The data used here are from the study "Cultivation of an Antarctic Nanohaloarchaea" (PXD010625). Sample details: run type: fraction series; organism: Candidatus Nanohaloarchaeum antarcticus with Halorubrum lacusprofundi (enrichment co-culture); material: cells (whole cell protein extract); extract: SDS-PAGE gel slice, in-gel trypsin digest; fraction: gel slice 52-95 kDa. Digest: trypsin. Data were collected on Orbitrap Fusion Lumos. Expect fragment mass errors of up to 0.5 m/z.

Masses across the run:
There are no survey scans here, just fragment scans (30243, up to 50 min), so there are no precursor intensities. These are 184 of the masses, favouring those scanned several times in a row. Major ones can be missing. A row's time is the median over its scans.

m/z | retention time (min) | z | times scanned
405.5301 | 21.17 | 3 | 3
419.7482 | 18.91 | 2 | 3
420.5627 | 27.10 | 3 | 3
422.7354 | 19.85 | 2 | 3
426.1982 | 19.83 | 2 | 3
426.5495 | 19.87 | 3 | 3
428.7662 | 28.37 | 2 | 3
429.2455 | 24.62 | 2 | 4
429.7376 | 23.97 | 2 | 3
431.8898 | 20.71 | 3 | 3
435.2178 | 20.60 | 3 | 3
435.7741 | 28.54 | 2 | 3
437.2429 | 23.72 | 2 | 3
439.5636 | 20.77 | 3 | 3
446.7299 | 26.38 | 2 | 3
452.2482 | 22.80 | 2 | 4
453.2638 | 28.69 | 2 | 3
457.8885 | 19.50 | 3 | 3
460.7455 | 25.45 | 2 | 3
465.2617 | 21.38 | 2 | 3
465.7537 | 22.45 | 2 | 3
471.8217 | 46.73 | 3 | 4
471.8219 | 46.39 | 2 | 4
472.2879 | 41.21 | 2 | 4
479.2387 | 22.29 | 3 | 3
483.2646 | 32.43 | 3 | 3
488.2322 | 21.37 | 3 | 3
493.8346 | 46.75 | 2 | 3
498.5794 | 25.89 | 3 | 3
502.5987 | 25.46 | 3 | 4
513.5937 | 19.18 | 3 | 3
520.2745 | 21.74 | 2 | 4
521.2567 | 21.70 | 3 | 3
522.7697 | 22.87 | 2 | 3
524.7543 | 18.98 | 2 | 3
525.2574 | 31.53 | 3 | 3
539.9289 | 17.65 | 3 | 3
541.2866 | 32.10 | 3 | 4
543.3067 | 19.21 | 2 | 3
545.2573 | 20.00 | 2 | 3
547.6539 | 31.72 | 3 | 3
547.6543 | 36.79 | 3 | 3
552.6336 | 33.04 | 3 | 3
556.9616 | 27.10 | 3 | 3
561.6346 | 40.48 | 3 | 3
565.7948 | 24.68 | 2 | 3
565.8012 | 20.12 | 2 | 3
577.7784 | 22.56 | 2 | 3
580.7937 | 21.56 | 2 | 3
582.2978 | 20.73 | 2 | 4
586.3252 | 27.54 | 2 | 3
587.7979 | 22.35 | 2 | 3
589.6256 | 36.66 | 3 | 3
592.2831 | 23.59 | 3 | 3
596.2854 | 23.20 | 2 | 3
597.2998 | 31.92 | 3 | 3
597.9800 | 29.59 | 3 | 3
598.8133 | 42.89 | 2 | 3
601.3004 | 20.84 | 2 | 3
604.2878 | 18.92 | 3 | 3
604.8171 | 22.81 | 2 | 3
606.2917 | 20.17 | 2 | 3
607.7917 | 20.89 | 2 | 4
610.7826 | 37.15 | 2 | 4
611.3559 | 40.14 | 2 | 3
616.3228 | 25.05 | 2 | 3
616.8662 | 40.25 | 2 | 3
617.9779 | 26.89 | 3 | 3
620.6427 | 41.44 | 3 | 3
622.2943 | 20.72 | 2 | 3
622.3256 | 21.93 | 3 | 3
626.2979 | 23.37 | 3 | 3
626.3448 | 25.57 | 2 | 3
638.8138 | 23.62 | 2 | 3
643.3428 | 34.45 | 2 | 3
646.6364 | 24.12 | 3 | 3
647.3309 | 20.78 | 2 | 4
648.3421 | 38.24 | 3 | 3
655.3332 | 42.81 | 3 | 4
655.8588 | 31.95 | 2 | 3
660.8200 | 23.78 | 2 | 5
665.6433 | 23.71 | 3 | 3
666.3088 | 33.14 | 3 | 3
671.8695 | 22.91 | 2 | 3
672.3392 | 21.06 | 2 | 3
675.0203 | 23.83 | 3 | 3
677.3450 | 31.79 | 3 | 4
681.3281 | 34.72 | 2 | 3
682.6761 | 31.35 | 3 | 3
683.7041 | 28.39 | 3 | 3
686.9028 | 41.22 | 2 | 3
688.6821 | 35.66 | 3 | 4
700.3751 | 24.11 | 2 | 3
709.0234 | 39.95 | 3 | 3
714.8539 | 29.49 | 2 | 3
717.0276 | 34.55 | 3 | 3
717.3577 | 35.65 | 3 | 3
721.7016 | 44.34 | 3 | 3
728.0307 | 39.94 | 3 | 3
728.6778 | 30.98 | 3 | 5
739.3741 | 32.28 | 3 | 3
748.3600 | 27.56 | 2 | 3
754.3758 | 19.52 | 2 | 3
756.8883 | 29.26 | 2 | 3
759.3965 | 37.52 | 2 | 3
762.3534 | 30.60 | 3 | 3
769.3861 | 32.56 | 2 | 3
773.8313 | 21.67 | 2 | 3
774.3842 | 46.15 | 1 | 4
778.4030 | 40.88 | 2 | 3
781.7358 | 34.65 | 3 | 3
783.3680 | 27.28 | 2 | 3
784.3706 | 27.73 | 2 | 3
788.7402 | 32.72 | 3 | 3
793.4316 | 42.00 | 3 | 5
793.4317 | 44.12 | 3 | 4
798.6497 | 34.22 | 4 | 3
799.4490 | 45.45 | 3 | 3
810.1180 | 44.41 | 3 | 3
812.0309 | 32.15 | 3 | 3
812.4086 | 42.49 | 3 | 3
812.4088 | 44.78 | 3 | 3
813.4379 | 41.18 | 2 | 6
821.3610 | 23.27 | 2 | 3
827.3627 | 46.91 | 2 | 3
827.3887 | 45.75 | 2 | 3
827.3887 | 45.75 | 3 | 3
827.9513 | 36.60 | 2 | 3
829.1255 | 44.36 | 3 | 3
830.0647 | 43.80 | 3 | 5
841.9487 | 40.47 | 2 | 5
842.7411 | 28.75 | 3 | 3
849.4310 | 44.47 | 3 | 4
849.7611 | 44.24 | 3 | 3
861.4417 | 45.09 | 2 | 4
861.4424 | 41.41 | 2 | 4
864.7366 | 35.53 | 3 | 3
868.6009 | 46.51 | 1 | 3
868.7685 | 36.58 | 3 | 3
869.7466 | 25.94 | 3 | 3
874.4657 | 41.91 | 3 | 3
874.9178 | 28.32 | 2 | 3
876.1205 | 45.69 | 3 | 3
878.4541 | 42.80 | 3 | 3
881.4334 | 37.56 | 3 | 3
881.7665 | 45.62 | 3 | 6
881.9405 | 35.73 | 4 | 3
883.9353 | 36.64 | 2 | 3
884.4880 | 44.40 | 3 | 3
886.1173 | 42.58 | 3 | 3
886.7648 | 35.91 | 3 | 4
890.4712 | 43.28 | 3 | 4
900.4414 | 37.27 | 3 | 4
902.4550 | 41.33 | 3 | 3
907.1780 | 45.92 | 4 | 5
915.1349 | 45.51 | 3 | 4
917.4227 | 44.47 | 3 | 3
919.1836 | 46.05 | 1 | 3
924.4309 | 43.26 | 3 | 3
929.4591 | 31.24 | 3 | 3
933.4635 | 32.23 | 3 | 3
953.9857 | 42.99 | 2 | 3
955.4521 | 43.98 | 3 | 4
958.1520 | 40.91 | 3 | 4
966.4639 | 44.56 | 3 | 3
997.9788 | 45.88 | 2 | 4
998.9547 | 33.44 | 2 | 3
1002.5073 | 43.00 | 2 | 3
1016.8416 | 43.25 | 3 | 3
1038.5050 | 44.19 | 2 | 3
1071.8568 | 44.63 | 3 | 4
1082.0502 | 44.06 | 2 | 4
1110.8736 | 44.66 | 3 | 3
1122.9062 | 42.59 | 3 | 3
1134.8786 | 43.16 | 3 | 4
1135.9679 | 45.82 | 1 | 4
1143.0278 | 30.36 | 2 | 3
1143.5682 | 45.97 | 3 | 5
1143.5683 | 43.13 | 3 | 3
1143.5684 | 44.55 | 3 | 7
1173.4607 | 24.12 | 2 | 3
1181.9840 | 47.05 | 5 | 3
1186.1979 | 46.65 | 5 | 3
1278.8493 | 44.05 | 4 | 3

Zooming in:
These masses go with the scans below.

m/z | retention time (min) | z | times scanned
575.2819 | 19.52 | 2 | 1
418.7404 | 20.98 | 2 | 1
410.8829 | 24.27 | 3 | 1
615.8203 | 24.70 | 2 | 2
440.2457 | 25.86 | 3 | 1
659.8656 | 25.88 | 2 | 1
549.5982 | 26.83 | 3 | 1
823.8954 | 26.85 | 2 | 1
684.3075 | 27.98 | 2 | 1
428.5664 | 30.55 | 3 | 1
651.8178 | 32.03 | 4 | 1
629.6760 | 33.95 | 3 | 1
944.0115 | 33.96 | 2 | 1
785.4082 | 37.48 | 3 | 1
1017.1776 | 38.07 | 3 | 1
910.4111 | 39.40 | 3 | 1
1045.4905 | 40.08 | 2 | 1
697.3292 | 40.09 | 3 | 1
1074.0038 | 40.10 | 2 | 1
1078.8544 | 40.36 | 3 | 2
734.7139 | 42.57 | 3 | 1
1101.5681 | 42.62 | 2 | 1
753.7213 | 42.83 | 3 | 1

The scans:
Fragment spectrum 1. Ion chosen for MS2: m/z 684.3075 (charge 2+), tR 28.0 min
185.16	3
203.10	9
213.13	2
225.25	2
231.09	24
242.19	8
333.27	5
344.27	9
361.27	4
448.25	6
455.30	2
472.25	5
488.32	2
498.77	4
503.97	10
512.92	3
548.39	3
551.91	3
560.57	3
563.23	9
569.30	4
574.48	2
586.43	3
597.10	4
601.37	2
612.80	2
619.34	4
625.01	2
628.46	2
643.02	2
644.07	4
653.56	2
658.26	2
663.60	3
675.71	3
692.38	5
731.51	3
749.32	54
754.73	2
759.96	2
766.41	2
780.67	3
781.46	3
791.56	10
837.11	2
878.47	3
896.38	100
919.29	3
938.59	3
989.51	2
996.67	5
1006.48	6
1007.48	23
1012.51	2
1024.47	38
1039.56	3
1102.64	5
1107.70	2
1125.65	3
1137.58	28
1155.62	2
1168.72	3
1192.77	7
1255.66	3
Assigned peaks:
| m/z | ion |
|---|---|
| 333.27 | y3 |
| 448.25 | y4 |
| 563.23 | y5 |
| 692.38 | y6 |
| 749.32 | y7 |
| 896.38 | y8 |
| 1024.47 | y9 |
| 512.92 | y9^2+ |
| 1137.58 | y10 |
| 569.30 | y10^2+ |
| 231.09 | b2 |
| 344.27 | b3 |
| 472.25 | b4 |
| 619.34 | b5 |
| 878.47 | y8-H2O |
| 1006.48 | y9-H2O |
| 503.97 | y9-H2O^2+ |
| 213.13 | b2-H2O |
| 455.30 | b4-NH3 |
| 601.37 | b5-H2O |
| 658.26 | b6-H2O |
| 203.10 | a2 |
| 1007.48 | y9-NH3 or a9 |
Best match: TELQFGEDDASR
Certainty: confident
Next best: none found

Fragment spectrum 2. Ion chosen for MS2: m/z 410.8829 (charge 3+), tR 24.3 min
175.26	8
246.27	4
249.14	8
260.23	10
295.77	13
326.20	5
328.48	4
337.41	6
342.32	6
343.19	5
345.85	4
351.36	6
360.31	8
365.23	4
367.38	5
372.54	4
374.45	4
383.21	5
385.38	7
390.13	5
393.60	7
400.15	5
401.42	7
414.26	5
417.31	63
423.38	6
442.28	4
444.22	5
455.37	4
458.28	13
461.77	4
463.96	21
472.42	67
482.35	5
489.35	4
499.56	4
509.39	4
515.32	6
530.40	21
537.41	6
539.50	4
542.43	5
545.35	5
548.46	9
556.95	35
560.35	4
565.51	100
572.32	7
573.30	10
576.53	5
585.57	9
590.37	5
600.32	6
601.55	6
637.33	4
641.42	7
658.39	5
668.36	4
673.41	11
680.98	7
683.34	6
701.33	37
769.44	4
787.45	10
Assigned peaks:
| m/z | ion |
|---|---|
| 175.26 | y1 |
| 246.27 | y2 |
| 360.31 | y3 |
| 417.31 | y4 |
| 530.40 | y5 |
| 658.39 | y6 |
| 787.45 | y7 |
| 472.42 | y8^2+ |
| 565.51 | y9^2+ |
| 444.22 | b3 |
| 573.30 | b4 |
| 701.33 | b5 |
| 260.23 | a2 |
| 673.41 | a5 |
Best match: TWREQIGNAR
Certainty: confident
Next best: none found

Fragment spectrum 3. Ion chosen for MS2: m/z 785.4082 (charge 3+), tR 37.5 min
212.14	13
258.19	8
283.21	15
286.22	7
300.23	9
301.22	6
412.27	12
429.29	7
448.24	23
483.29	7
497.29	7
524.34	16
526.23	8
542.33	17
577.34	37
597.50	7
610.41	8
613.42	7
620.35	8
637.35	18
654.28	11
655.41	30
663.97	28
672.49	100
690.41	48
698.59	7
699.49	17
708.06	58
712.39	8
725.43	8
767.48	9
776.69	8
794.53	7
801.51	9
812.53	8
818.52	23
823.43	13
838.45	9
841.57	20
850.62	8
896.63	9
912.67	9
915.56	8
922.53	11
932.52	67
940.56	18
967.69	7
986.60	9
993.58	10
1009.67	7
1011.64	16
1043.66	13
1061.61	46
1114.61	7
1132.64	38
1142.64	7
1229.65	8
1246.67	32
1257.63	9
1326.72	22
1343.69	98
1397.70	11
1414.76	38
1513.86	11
Assigned peaks:
| m/z | ion |
|---|---|
| 448.24 | y4 |
| 577.34 | y5 |
| 690.41 | y6 |
| 818.52 | y7 |
| 932.52 | y8 |
| 1061.61 | y9 |
| 1132.64 | y10 |
| 1246.67 | y11 |
| 1343.69 | y12 |
| 672.49 | y12^2+ |
| 1414.76 | y13 |
| 708.06 | y13^2+ |
| 1513.86 | y14 |
| 850.62 | y15^2+ |
| 301.22 | b4 |
| 429.29 | b5 |
| 542.33 | b6 |
| 655.41 | b7 |
| 940.56 | b9 |
| 1011.64 | b10 |
| 801.51 | y7-NH3 |
| 915.56 | y8-NH3 |
| 1114.61 | y10-H2O |
| 1229.65 | y11-NH3 |
| 1397.70 | y13-NH3 |
| 212.14 | b3-H2O |
| 283.21 | b4-H2O |
| 412.27 | b5-NH3 |
| 524.34 | b6-H2O |
| 637.35 | b7-H2O |
| 823.43 | b8-H2O |
| 922.53 | b9-H2O |
| 993.58 | b10-H2O |
| 841.57 | b8 or y15-H2O^2+ |
Best match: GATAQLLWVAPNAENQLESSVR
Certainty: confident
Next best: none found

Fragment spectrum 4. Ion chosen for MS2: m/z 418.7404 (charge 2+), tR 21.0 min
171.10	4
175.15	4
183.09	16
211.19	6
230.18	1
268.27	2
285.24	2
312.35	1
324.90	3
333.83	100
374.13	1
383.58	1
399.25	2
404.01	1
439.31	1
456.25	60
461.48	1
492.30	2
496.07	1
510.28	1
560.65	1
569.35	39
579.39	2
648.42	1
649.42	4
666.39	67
Assigned peaks:
| m/z | ion |
|---|---|
| 175.15 | y1 |
| 399.25 | y3 |
| 456.25 | y4 |
| 569.35 | y5 |
| 666.39 | y6 |
| 333.83 | y6^2+ |
| 171.10 | b2 |
| 649.42 | y6-NH3 |
| 324.90 | y6-H2O^2+ |
Best match: AVPLGSHR
Certainty: confident
Next best: none found

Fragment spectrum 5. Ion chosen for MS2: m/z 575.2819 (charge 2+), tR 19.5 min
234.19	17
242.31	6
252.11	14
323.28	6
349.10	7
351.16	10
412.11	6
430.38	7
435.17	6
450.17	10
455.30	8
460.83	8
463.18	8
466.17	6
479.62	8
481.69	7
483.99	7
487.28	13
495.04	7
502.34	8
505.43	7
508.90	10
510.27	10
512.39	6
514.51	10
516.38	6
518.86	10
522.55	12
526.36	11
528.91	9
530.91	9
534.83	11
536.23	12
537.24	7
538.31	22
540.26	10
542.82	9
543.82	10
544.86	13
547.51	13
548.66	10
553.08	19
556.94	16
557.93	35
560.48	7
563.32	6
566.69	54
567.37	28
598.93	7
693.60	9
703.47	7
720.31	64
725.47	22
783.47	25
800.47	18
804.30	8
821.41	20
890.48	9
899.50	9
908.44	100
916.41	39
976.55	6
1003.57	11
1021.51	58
Assigned peaks:
| m/z | ion |
|---|---|
| 234.19 | y2 |
| 349.10 | y3 |
| 463.18 | y4 |
| 720.31 | y6 |
| 821.41 | y7 |
| 908.44 | y8 |
| 1021.51 | y9 |
| 242.31 | b2 |
| 430.38 | b4 |
| 916.41 | b8 |
| 1003.57 | b9 |
| 510.27 | b5-NH3 |
| 783.47 | b7-H2O |
| 899.50 | b8-NH3 |
| 566.69 | prec-H2O^2+ |
Best match: KLSTPC(cam)NDSK
Certainty: confident
Next best: none found

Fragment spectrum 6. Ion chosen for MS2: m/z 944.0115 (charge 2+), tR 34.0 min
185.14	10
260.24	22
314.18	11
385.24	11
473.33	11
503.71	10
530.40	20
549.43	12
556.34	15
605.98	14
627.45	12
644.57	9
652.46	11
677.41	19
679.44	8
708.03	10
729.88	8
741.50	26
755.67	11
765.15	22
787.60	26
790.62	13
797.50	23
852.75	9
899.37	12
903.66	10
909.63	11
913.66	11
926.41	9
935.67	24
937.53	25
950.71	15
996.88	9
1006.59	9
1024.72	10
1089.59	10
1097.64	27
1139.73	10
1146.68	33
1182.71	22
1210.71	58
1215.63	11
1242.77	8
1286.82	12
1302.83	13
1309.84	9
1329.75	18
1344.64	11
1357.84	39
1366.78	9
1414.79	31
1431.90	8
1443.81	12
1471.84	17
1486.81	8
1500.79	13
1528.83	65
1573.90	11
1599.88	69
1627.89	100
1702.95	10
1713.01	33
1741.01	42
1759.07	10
Assigned peaks:
| m/z | ion |
|---|---|
| 260.24 | y2 |
| 473.33 | y5 |
| 530.40 | y6 |
| 677.41 | y7 |
| 790.62 | y8 |
| 950.71 | y9 |
| 1146.68 | y11 |
| 1302.83 | y12 |
| 1431.90 | y13 |
| 1573.90 | y15 |
| 787.60 | y15^2+ |
| 1702.95 | y16 |
| 185.14 | b2 |
| 314.18 | b3 |
| 385.24 | b4 |
| 741.50 | b7 |
| 937.53 | b9 |
| 1097.64 | b10 |
| 549.43 | b10^2+ |
| 1210.71 | b11 |
| 605.98 | b11^2+ |
| 1357.84 | b12 |
| 679.44 | b12^2+ |
| 1414.79 | b13 |
| 1471.84 | b14 |
| 1528.83 | b15 |
| 765.15 | b15^2+ |
| 1627.89 | b16 |
| 1741.01 | b17 |
| 1182.71 | a11 |
| 1329.75 | a12 |
| 1443.81 | a14 |
| 1500.79 | a15 |
| 1599.88 | a16 |
| 1713.01 | a17 |
Best match: AIEAAERPVC(cam)LFGGGVIK
Certainty: confident
Next best: none found

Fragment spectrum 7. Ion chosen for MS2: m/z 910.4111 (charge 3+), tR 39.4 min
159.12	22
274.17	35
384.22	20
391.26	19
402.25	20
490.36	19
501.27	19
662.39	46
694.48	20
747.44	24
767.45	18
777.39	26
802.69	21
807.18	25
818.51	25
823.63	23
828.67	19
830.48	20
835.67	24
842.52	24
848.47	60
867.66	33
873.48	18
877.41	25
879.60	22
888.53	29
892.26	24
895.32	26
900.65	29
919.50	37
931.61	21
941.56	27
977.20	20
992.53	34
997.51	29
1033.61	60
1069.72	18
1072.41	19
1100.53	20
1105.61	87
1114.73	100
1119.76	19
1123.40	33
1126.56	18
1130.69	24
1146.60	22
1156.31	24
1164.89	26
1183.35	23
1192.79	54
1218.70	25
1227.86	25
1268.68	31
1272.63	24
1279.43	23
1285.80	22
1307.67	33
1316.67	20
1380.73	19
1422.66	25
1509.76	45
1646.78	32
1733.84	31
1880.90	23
Assigned peaks:
| m/z | ion |
|---|---|
| 490.36 | y4 |
| 662.39 | y6 |
| 919.50 | y8 |
| 1105.61 | y9 |
| 1307.67 | y11 |
| 1422.66 | y12 |
| 1509.76 | y13 |
| 1646.78 | y14 |
| 1733.84 | y15 |
| 867.66 | y15^2+ |
| 997.51 | y17^2+ |
| 1114.73 | y19^2+ |
| 1192.79 | y21^2+ |
| 1285.80 | y23^2+ |
| 274.17 | b3 |
| 402.25 | b5 |
| 501.27 | b6 |
| 384.22 | b5-H2O |
| 830.48 | b9-H2O or y7-H2O |
| 848.47 | y7 or b9 |
| 1880.90 | y16 or b18 |
Best match: TGDAGVYALFSHSDSDWAWGDELTK picked at isotope +1
Certainty: confident
Next best: none found

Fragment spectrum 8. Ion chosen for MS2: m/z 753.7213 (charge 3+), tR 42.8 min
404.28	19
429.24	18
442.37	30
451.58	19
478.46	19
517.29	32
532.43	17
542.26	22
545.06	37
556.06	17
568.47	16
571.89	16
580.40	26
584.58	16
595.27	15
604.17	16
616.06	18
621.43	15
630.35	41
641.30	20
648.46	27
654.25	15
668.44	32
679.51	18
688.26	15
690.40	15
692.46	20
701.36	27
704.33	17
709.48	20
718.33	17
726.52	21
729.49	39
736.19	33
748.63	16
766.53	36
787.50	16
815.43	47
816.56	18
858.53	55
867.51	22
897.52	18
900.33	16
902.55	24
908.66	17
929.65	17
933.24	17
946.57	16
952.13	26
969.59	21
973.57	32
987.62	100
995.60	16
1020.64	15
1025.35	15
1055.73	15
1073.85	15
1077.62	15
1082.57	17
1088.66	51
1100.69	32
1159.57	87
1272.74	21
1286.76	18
Assigned peaks:
| m/z | ion |
|---|---|
| 404.28 | y3 |
| 517.29 | y4 |
| 630.35 | y5 |
| 729.49 | y6 |
| 858.53 | y7 |
| 987.62 | y8 |
| 1100.69 | y9 |
| 1286.76 | y11 |
| 679.51 | y12^2+ |
| 442.37 | b4 |
| 668.44 | b6 |
| 902.55 | b8 |
| 973.57 | b9 |
| 1088.66 | b10 |
| 545.06 | b10^2+ |
| 1159.57 | b11 |
| 580.40 | b11^2+ |
| 1272.74 | b12 |
| 701.36 | b13^2+ |
| 969.59 | y8-H2O |
| 692.46 | b13-H2O^2+ |
| 787.50 | a7 or y14-H2O^2+ |
| 815.43 | b7 or b15^2+ |
Best match: DGRLPEFSADAIEEVILE(cam)AK
Certainty: leaning
Next best: none found

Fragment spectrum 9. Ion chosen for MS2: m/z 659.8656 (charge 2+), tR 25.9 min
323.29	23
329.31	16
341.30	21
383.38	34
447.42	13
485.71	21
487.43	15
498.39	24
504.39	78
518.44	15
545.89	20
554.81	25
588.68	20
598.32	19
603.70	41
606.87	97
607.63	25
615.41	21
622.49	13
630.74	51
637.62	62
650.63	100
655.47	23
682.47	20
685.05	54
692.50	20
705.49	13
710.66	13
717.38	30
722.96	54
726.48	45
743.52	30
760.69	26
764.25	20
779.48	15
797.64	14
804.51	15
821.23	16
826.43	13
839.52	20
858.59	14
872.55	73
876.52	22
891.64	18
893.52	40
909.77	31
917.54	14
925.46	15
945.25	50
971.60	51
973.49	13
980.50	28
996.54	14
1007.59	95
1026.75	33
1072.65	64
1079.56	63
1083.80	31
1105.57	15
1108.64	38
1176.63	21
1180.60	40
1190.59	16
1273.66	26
Assigned peaks:
| m/z | ion |
|---|---|
| 447.42 | y4 |
| 518.44 | y5 |
| 655.47 | y6 |
| 726.48 | y7 |
| 839.52 | y8 |
| 1007.59 | y10 |
| 504.39 | y10^2+ |
| 1108.64 | y11 |
| 554.81 | y11^2+ |
| 603.70 | y12^2+ |
| 872.55 | b9 |
| 650.63 | prec-H2O^2+ |
Best match: LPTPALAHASQGR
Certainty: confident
Next best: none found

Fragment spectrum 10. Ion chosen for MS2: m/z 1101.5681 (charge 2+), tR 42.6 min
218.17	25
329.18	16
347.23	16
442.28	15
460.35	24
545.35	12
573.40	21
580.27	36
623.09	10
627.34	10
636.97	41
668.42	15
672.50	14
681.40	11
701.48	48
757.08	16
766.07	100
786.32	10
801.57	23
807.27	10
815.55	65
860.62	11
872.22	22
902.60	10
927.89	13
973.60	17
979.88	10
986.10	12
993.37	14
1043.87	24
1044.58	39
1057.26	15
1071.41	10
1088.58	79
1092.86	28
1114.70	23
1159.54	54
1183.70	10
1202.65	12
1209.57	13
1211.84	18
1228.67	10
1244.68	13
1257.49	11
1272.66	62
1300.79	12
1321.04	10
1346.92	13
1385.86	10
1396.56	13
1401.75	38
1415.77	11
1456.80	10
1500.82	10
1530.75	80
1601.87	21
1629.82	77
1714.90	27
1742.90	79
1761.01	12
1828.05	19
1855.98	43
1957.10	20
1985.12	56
Assigned peaks:
| m/z | ion |
|---|---|
| 218.17 | y2 |
| 347.23 | y3 |
| 460.35 | y4 |
| 573.40 | y5 |
| 672.50 | y6 |
| 801.57 | y7 |
| 1114.70 | y10 |
| 1300.79 | y12 |
| 1761.01 | y16 |
| 329.18 | b3 |
| 442.28 | b4 |
| 668.42 | b6 |
| 815.55 | b7 |
| 902.60 | b8 |
| 973.60 | b9 |
| 1088.58 | b10 |
| 1159.54 | b11 |
| 580.27 | b11^2+ |
| 1272.66 | b12 |
| 636.97 | b12^2+ |
| 1401.75 | b13 |
| 701.48 | b13^2+ |
| 1530.75 | b14 |
| 766.07 | b14^2+ |
| 1629.82 | b15 |
| 1742.90 | b16 |
| 1855.98 | b17 |
| 1985.12 | b18 |
| 1244.68 | a12 |
| 1601.87 | a15 |
| 1714.90 | a16 |
| 872.22 | b16^2+ or y16-H2O^2+ |
| 1092.86 | prec-H2O^2+ |
Best match: DGRLPEFSADAIEEVILEAK
Certainty: confident
Next best: none found

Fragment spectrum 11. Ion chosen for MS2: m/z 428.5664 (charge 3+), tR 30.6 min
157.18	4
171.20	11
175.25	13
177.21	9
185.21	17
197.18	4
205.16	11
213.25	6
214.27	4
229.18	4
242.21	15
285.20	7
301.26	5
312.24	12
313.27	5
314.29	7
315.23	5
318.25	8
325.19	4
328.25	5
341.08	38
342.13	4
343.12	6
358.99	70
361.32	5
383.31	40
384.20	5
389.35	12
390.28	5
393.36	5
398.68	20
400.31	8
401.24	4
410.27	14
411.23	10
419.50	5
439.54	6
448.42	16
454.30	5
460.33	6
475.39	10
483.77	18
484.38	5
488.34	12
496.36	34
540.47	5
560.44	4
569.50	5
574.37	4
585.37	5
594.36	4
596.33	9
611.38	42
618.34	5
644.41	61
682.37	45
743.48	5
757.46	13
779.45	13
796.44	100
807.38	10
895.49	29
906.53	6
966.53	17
Assigned peaks:
| m/z | ion |
|---|---|
| 175.25 | y1 |
| 312.24 | y2 |
| 383.31 | y3 |
| 496.36 | y4 |
| 611.38 | y5 |
| 682.37 | y6 |
| 796.44 | y7 |
| 398.68 | y7^2+ |
| 895.49 | y8 |
| 448.42 | y8^2+ |
| 966.53 | y9 |
| 483.77 | y9^2+ |
| 540.47 | y10^2+ |
| 205.16 | b2 |
| 318.25 | b3 |
| 389.35 | b4 |
| 488.34 | b5 |
| 594.36 | y5-NH3 |
| 779.45 | y7-NH3 |
| 585.37 | b6-NH3 |
| 328.25 | b7-H2O^2+ |
| 177.21 | a2 |
| 460.33 | a5 |
| 384.20 | y3 isotope |
Best match: FGLAVNADIAHR
Certainty: confident
Next best: none found

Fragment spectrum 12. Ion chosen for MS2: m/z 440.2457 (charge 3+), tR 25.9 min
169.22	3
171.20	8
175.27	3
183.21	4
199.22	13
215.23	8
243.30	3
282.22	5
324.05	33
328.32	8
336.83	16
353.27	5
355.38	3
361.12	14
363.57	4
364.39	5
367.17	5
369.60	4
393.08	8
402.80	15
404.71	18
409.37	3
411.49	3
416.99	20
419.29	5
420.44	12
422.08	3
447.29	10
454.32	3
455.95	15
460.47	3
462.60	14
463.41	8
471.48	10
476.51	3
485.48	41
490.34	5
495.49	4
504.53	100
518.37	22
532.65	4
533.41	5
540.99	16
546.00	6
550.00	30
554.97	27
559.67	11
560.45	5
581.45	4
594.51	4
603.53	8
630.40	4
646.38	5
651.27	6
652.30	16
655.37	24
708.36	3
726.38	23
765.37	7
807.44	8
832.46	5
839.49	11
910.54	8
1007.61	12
The same neutral mass as scan 9, at another charge and at about the same time. Recurring here: that scan's y5, y6, y7, y8, y10, y10^2+, y11^2+ and y12^2+.
Assigned peaks:
| m/z | ion |
|---|---|
| 175.27 | y1 |
| 447.29 | y4 |
| 518.37 | y5 |
| 655.37 | y6 |
| 328.32 | y6^2+ |
| 726.38 | y7 |
| 839.49 | y8 |
| 420.44 | y8^2+ |
| 910.54 | y9 |
| 455.95 | y9^2+ |
| 1007.61 | y10 |
| 504.53 | y10^2+ |
| 336.83 | y10^3+ |
| 554.97 | y11^2+ |
| 603.53 | y12^2+ |
| 402.80 | y12^3+ |
| 409.37 | b4 |
| 708.36 | y7-H2O |
| 324.05 | b7-H2O^2+ |
| 471.48 | b10-H2O^2+ |
| 183.21 | a2 |
Best match: LPTPALAHASQGR
Certainty: confident
Next best: none found

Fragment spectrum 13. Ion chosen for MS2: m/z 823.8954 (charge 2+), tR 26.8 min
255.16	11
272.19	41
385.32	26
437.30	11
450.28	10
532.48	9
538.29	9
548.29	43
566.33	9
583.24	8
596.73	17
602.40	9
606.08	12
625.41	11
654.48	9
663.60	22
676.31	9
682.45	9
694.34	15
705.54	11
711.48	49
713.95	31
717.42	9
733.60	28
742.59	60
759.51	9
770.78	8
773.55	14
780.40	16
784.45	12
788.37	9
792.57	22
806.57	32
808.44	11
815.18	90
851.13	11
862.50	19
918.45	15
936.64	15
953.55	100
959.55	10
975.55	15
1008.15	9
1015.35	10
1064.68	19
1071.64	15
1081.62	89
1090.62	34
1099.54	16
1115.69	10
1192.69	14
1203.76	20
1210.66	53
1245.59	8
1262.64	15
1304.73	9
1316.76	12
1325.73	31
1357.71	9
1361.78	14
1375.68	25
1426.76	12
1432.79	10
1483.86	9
Assigned peaks:
| m/z | ion |
|---|---|
| 272.19 | y2 |
| 385.32 | y3 |
| 711.48 | y5 |
| 953.55 | y7 |
| 1081.62 | y8 |
| 1210.66 | y9 |
| 606.08 | y9^2+ |
| 1325.73 | y10 |
| 663.60 | y10^2+ |
| 1426.76 | y11 |
| 713.95 | y11^2+ |
| 1483.86 | y12 |
| 742.59 | y12^2+ |
| 437.30 | b4 |
| 566.33 | b5 |
| 694.34 | b6 |
| 1099.54 | b9 |
| 1262.64 | b10 |
| 1375.68 | b11 |
| 255.16 | y2-NH3 |
| 808.44 | y6-NH3 |
| 1192.69 | y9-H2O |
| 676.31 | b6-H2O |
| 918.45 | b8-H2O |
| 1245.59 | b10-NH3 |
| 1357.71 | b11-H2O |
| 538.29 | a5 |
| 548.29 | y4 or b5-H2O |
| 815.18 | prec-H2O^2+ |
Best match: YGTDEQKNYYLPR
Certainty: confident
Next best: none found

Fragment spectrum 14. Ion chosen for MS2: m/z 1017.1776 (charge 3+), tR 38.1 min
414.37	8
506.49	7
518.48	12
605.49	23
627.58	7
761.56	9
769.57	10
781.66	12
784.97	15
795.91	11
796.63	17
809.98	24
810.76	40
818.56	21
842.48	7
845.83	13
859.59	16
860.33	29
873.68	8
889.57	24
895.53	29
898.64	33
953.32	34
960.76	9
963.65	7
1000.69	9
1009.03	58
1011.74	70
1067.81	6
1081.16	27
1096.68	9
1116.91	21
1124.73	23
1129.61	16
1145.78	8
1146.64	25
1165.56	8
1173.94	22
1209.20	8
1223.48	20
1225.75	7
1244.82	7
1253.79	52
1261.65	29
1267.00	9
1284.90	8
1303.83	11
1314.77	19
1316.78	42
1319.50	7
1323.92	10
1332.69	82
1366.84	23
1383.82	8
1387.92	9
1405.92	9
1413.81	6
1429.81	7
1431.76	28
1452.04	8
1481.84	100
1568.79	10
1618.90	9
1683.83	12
Assigned peaks:
| m/z | ion |
|---|---|
| 518.48 | y5 |
| 605.49 | y6 |
| 761.56 | y8 |
| 818.56 | y9 |
| 889.57 | y10 |
| 1146.64 | y12 |
| 1261.65 | y13 |
| 1332.69 | y14 |
| 1431.76 | y15 |
| 1568.79 | y16 |
| 784.97 | y16^2+ |
| 1683.83 | y17 |
| 842.48 | y17^2+ |
| 963.65 | y19^2+ |
| 414.37 | b4 |
| 769.57 | b7 |
| 898.64 | b8 |
| 506.49 | b9^2+ |
| 1124.73 | b10 |
| 1253.79 | b11 |
| 627.58 | b11^2+ |
| 1366.84 | b12 |
| 1481.84 | b13 |
| 1618.90 | b14 |
| 809.98 | b14^2+ |
| 859.59 | b15^2+ |
| 1081.16 | b19^2+ |
| 1116.91 | b20^2+ |
| 1173.94 | b22^2+ |
| 1223.48 | b23^2+ |
| 1267.00 | b24^2+ |
| 1323.92 | b26^2+ |
| 1387.92 | b27^2+ |
| 1129.61 | y12-NH3 |
| 1413.81 | y15-H2O |
| 1067.81 | y21-H2O^2+ |
| 1225.75 | a11 |
| 1314.77 | b26-H2O^2+ or y14-H2O |
Best match: ARADELLELLEIDHVADQEAGGVSGGQEK
Certainty: confident
Next best: none found

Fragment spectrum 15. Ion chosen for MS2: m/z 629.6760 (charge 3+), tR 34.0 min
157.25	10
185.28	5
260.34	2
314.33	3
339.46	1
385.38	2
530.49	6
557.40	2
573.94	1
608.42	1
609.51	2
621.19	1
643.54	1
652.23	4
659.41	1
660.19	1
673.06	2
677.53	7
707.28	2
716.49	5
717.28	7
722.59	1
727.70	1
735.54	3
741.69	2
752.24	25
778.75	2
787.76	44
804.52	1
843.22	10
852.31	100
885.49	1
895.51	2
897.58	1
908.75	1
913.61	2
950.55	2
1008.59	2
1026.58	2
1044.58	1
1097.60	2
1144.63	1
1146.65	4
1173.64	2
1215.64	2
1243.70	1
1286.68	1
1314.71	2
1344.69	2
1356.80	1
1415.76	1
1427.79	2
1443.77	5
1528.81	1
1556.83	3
The same neutral mass as scan 6, in a different charge state and at about the same time. Shared peaks include scan 6's b3, b4, y2, y6, y7, y9, y11 and y15^2+.
Assigned peaks:
| m/z | ion |
|---|---|
| 260.34 | y2 |
| 530.49 | y6 |
| 677.53 | y7 |
| 950.55 | y9 |
| 1146.65 | y11 |
| 652.23 | y12^2+ |
| 716.49 | y13^2+ |
| 752.24 | y14^2+ |
| 787.76 | y15^2+ |
| 852.31 | y16^2+ |
| 185.28 | b2 |
| 314.33 | b3 |
| 385.38 | b4 |
| 843.22 | y16-H2O^2+ |
| 157.25 | a2 |
| 557.40 | a6 |
Best match: AIEAAERPVC(cam)LFGGGVIK
Certainty: confident
Next best: none found

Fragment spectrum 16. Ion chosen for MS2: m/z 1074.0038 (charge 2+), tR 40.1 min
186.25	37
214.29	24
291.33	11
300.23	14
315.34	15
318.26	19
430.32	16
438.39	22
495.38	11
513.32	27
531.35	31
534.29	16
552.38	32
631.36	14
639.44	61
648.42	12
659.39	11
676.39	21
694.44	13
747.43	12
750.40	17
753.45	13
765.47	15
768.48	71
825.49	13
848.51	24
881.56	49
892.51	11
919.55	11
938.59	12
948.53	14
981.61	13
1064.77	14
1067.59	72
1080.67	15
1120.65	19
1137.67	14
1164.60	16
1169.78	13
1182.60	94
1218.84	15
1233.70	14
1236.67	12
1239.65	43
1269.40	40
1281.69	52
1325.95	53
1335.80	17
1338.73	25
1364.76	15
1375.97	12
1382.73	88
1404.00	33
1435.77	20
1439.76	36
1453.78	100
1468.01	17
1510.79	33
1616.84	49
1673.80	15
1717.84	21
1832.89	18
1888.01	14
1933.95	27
Assigned peaks:
| m/z | ion |
|---|---|
| 291.33 | y3 |
| 438.39 | y4 |
| 552.38 | y5 |
| 639.44 | y6 |
| 768.48 | y7 |
| 881.56 | y8 |
| 1067.59 | y9 |
| 1182.60 | y10 |
| 1281.69 | y11 |
| 1382.73 | y12 |
| 1453.78 | y13 |
| 1616.84 | y14 |
| 1717.84 | y15 |
| 1832.89 | y16 |
| 1933.95 | y17 |
| 214.29 | b2 |
| 315.34 | b3 |
| 430.32 | b4 |
| 531.35 | b5 |
| 694.44 | b6 |
| 765.47 | b7 |
| 1080.67 | b10 |
| 750.40 | y7-H2O |
| 1164.60 | y10-H2O |
| 1364.76 | y12-H2O |
| 1435.77 | y13-H2O |
| 513.32 | b5-H2O |
| 676.39 | b6-H2O |
| 747.43 | b7-H2O |
| 848.51 | b8-H2O |
| 186.25 | a2 |
| 534.29 | y9^2+ or y5-H2O |
Best match: (cam)-GVTDTYATVDWIESNFGSK
Certainty: tentative
Next best: none found

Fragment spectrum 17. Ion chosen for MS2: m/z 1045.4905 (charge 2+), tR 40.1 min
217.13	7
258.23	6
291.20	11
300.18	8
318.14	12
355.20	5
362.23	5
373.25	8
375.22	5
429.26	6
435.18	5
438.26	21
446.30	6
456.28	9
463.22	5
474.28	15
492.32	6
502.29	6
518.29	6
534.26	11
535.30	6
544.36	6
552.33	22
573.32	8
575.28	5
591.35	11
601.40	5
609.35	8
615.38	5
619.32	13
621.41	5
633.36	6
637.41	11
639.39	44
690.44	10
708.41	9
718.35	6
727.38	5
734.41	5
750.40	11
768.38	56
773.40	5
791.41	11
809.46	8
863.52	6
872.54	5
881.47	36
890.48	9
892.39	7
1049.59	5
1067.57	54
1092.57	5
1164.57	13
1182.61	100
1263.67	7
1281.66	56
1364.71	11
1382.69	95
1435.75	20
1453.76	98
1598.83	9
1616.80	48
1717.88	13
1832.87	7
Assigned peaks:
| m/z | ion |
|---|---|
| 291.20 | y3 |
| 438.26 | y4 |
| 552.33 | y5 |
| 639.39 | y6 |
| 768.38 | y7 |
| 881.47 | y8 |
| 1067.57 | y9 |
| 1182.61 | y10 |
| 1281.66 | y11 |
| 1382.69 | y12 |
| 1453.76 | y13 |
| 727.38 | y13^2+ |
| 1616.80 | y14 |
| 1717.88 | y15 |
| 1832.87 | y16 |
| 258.23 | b3 |
| 373.25 | b4 |
| 474.28 | b5 |
| 637.41 | b6 |
| 708.41 | b7 |
| 809.46 | b8 |
| 217.13 | y2-NH3 |
| 621.41 | y6-H2O |
| 750.40 | y7-H2O |
| 863.52 | y8-H2O |
| 1049.59 | y9-H2O |
| 1164.57 | y10-H2O |
| 1263.67 | y11-H2O |
| 1364.71 | y12-H2O |
| 1435.75 | y13-H2O |
| 718.35 | y13-H2O^2+ |
| 1598.83 | y14-H2O |
| 355.20 | b4-H2O |
| 456.28 | b5-H2O |
| 619.32 | b6-H2O |
| 690.44 | b7-H2O |
| 791.41 | b8-H2O |
| 890.48 | b9-H2O |
| 446.30 | a5 |
| 609.35 | a6 |
| 534.26 | y9^2+ or y5-H2O |
Best match: GVTDTYATVDWIESNFGSK
Certainty: confident
Next best: none found

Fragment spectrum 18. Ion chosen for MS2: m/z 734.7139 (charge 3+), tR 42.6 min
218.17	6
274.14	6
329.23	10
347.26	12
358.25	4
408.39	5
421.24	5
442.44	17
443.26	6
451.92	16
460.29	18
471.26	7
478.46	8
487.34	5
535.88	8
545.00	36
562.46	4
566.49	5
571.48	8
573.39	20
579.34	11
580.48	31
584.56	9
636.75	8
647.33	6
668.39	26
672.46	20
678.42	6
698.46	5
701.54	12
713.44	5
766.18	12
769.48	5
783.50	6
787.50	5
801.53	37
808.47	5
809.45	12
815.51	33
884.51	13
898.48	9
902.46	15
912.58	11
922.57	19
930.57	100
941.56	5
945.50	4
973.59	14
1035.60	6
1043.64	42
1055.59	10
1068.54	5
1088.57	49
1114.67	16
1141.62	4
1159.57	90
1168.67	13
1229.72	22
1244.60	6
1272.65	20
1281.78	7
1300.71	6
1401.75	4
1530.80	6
Same neutral mass as scan 10, at another charge and at about the same time. The peaks in common include that scan's y2, y3, y4, y5, y6, y7, y10 and y12.
Assigned peaks:
| m/z | ion |
|---|---|
| 218.17 | y2 |
| 347.26 | y3 |
| 460.29 | y4 |
| 573.39 | y5 |
| 672.46 | y6 |
| 801.53 | y7 |
| 930.57 | y8 |
| 1043.64 | y9 |
| 1114.67 | y10 |
| 1229.72 | y11 |
| 1300.71 | y12 |
| 329.23 | b3 |
| 668.39 | b6 |
| 408.39 | b7^2+ |
| 902.46 | b8 |
| 451.92 | b8^2+ |
| 973.59 | b9 |
| 487.34 | b9^2+ |
| 1088.57 | b10 |
| 545.00 | b10^2+ |
| 1159.57 | b11 |
| 580.48 | b11^2+ |
| 1272.65 | b12 |
| 636.75 | b12^2+ |
| 1401.75 | b13 |
| 701.54 | b13^2+ |
| 1530.80 | b14 |
| 766.18 | b14^2+ |
| 783.50 | y7-H2O |
| 912.58 | y8-H2O |
| 884.51 | b8-H2O |
| 535.88 | b10-H2O^2+ |
| 1141.62 | b11-H2O |
| 571.48 | b11-H2O^2+ |
| 787.50 | a7 |
| 945.50 | a9 |
| 815.51 | b15^2+ or b7 |
Best match: DGRLPEFSADAIEEVILEAK
Certainty: confident
Next best: none found

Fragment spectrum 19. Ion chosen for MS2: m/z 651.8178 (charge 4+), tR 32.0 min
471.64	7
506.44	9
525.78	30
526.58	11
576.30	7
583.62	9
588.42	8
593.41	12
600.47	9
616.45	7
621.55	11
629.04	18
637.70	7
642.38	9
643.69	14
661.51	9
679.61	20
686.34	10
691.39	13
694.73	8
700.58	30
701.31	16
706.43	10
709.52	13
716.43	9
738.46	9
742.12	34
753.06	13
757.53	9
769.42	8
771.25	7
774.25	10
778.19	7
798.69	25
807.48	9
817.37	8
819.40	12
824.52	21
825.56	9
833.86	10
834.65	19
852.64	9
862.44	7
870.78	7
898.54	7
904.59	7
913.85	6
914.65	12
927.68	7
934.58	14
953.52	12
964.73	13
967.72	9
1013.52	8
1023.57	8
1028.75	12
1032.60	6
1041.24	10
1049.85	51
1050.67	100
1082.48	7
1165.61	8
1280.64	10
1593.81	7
Assigned peaks:
| m/z | ion |
|---|---|
| 709.52 | y6 |
| 824.52 | y7 |
| 953.52 | y8 |
| 1050.67 | y9 |
| 525.78 | y9^2+ |
| 1165.61 | y10 |
| 583.62 | y10^2+ |
| 1280.64 | y11 |
| 1593.81 | y14 |
| 700.58 | y19^3+ |
| 738.46 | y20^3+ |
| 898.54 | b9 |
| 778.19 | b15^2+ |
| 691.39 | y6-H2O |
| 807.48 | y7-NH3 |
| 1032.60 | y9-H2O |
| 1041.24 | y19-H2O^2+ |
| 506.44 | b10^2+ or b5 |
| 1049.85 | y19^2+ or b20-H2O^2+ |
| 825.56 | y7 isotope |
Best match: MSSSIPASHISLLDDPEDGYDKVK
Certainty: fairly confident
Next best: none found

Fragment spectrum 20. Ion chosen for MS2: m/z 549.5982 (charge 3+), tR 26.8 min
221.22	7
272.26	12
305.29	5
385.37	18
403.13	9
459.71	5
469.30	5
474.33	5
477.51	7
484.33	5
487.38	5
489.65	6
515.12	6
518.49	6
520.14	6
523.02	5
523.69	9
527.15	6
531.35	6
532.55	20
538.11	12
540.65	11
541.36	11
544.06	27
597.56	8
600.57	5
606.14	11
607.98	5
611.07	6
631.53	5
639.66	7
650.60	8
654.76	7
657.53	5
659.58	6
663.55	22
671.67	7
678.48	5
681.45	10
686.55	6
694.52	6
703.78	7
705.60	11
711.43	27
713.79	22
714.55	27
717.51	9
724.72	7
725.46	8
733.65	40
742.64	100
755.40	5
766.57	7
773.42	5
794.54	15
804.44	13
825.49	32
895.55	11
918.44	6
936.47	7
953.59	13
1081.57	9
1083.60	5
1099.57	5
Same neutral mass as scan 13, in a different charge state and at about the same time. Shared peaks include that scan's y3, y5, y7, y8, y9^2+, y10^2+, y11^2+ and y12^2+.
Assigned peaks:
| m/z | ion |
|---|---|
| 272.26 | y2 |
| 385.37 | y3 |
| 711.43 | y5 |
| 825.49 | y6 |
| 953.59 | y7 |
| 477.51 | y7^2+ |
| 1081.57 | y8 |
| 606.14 | y9^2+ |
| 663.55 | y10^2+ |
| 713.79 | y11^2+ |
| 742.64 | y12^2+ |
| 221.22 | b2 |
| 936.47 | b8 |
| 1099.57 | b9 |
| 531.35 | y4-NH3 |
| 733.65 | y12-H2O^2+ |
| 804.44 | b7-H2O |
| 918.44 | b8-H2O |
| 541.36 | y8^2+ or b9-H2O^2+ |
Best match: YGTDEQKNYYLPR
Certainty: confident
Next best: none found

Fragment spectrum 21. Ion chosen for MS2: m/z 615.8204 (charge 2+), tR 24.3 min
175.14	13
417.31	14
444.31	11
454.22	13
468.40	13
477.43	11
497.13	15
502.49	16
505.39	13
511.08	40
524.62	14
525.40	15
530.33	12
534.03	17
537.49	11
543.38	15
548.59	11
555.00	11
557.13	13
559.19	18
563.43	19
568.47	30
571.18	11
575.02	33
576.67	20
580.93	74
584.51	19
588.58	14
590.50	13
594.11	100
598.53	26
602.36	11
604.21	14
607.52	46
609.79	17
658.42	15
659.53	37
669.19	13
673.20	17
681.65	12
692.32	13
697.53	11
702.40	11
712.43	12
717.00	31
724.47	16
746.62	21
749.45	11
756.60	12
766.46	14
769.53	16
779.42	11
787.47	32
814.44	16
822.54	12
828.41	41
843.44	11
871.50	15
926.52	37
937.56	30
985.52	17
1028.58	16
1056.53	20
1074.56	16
The same neutral mass as scan 2, in a different charge state and at about the same time. Recurring here: that scan's b3, y1, y4, y5, y6 and y7.
Assigned peaks:
| m/z | ion |
|---|---|
| 175.14 | y1 |
| 417.31 | y4 |
| 530.33 | y5 |
| 658.42 | y6 |
| 787.47 | y7 |
| 444.31 | b3 |
| 814.44 | b6 |
| 871.50 | b7 |
| 985.52 | b8 |
| 1056.53 | b9 |
Best match: TWREQIGNAR
Certainty: confident
Next best: none found

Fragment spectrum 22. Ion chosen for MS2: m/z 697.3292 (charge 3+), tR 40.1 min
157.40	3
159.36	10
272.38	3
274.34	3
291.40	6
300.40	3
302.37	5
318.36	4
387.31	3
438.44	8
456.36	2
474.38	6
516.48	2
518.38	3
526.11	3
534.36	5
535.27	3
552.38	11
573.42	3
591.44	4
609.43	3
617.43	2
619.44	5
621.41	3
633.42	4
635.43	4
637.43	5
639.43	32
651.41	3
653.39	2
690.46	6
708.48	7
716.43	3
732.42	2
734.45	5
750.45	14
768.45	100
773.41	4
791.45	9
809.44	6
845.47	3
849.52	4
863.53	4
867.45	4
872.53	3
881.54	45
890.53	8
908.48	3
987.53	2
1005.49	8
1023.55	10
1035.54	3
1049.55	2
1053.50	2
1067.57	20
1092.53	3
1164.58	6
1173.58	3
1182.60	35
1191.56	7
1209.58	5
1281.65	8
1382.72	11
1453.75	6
The same neutral mass as scan 17, in a different charge state and at about the same time. The peaks in common include that scan's y6, y7, y8, y9, y10, y11, y12 and y13.
Assigned peaks:
| m/z | ion |
|---|---|
| 291.40 | y3 |
| 438.44 | y4 |
| 552.38 | y5 |
| 639.43 | y6 |
| 768.45 | y7 |
| 881.54 | y8 |
| 1067.57 | y9 |
| 1182.60 | y10 |
| 1281.65 | y11 |
| 1382.72 | y12 |
| 1453.75 | y13 |
| 474.38 | b5 |
| 637.43 | b6 |
| 708.48 | b7 |
| 809.44 | b8 |
| 908.48 | b9 |
| 1023.55 | b10 |
| 1209.58 | b11 |
| 621.41 | y6-H2O |
| 750.45 | y7-H2O |
| 863.53 | y8-H2O |
| 1164.58 | y10-H2O |
| 456.36 | b5-H2O |
| 619.44 | b6-H2O |
| 690.46 | b7-H2O |
| 791.45 | b8-H2O |
| 890.53 | b9-H2O |
| 609.43 | a6 |
| 159.36 | immonium W |
Best match: GVTDTYATVDWIESNFGSK
Certainty: confident
Next best: none found

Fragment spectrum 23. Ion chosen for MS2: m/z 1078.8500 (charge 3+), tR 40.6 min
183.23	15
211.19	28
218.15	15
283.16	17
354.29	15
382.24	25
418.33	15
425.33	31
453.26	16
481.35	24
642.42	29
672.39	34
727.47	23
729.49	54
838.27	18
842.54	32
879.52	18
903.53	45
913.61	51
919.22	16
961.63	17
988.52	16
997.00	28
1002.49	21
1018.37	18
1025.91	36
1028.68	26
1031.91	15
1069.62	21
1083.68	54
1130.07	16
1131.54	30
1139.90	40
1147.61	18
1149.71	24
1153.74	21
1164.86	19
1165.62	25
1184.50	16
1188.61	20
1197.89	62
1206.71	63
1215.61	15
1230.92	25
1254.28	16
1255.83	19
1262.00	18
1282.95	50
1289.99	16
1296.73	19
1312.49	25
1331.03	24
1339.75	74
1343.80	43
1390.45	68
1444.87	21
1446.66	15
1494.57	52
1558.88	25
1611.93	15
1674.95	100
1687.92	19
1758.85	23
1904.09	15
Assigned peaks:
| m/z | ion |
|---|---|
| 418.33 | y4 |
| 903.53 | y9 |
| 1002.49 | y10 |
| 1149.71 | y11 |
| 1206.71 | y12 |
| 1343.80 | y13 |
| 672.39 | y13^2+ |
| 1444.87 | y14 |
| 1558.88 | y15 |
| 1687.92 | y16 |
| 1758.85 | y17 |
| 961.63 | y18^2+ |
| 1025.91 | y19^2+ |
| 1083.68 | y20^2+ |
| 1139.90 | y21^2+ |
| 1197.89 | y22^2+ |
| 1254.28 | y23^2+ |
| 1282.95 | y24^2+ |
| 1446.66 | y27^2+ |
| 1494.57 | y28^2+ |
| 997.00 | y28^3+ |
| 727.47 | b7 |
| 1312.49 | b12 |
| 838.27 | b15^2+ |
| 1165.62 | b11-H2O |
| 218.15 | y2 or a2 |
| 642.42 | y6-H2O or a6 |
| 1188.61 | y12-H2O or y22-H2O^2+ |
Best match: NMPLVDGIDLDEYAENTHGFVGADLESLAK picked at isotope +1
Certainty: confident
Next best: none found

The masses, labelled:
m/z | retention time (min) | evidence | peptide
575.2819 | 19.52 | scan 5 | KLSTPC(cam)NDSK
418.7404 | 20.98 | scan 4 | AVPLGSHR
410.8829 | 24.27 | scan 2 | TWREQIGNAR
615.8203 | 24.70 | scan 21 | TWREQIGNAR
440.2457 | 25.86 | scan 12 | LPTPALAHASQGR
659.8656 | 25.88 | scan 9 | LPTPALAHASQGR
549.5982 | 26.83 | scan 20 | YGTDEQKNYYLPR
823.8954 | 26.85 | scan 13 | YGTDEQKNYYLPR
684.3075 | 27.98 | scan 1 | TELQFGEDDASR
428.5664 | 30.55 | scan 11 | FGLAVNADIAHR
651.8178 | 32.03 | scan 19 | MSSSIPASHISLLDDPEDGYDKVK
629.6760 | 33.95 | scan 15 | AIEAAERPVC(cam)LFGGGVIK
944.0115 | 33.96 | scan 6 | AIEAAERPVC(cam)LFGGGVIK
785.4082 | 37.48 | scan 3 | GATAQLLWVAPNAENQLESSVR
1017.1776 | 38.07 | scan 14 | ARADELLELLEIDHVADQEAGGVSGGQEK
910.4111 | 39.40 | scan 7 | TGDAGVYALFSHSDSDWAWGDELTK picked at isotope +1
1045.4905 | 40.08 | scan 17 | GVTDTYATVDWIESNFGSK
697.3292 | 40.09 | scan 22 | GVTDTYATVDWIESNFGSK
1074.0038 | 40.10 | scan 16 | (cam)-GVTDTYATVDWIESNFGSK (only a guess)
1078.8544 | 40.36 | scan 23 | NMPLVDGIDLDEYAENTHGFVGADLESLAK picked at isotope +1
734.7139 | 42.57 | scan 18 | DGRLPEFSADAIEEVILEAK
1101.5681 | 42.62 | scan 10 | DGRLPEFSADAIEEVILEAK
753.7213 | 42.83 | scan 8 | DGRLPEFSADAIEEVILE(cam)AK (uncertain)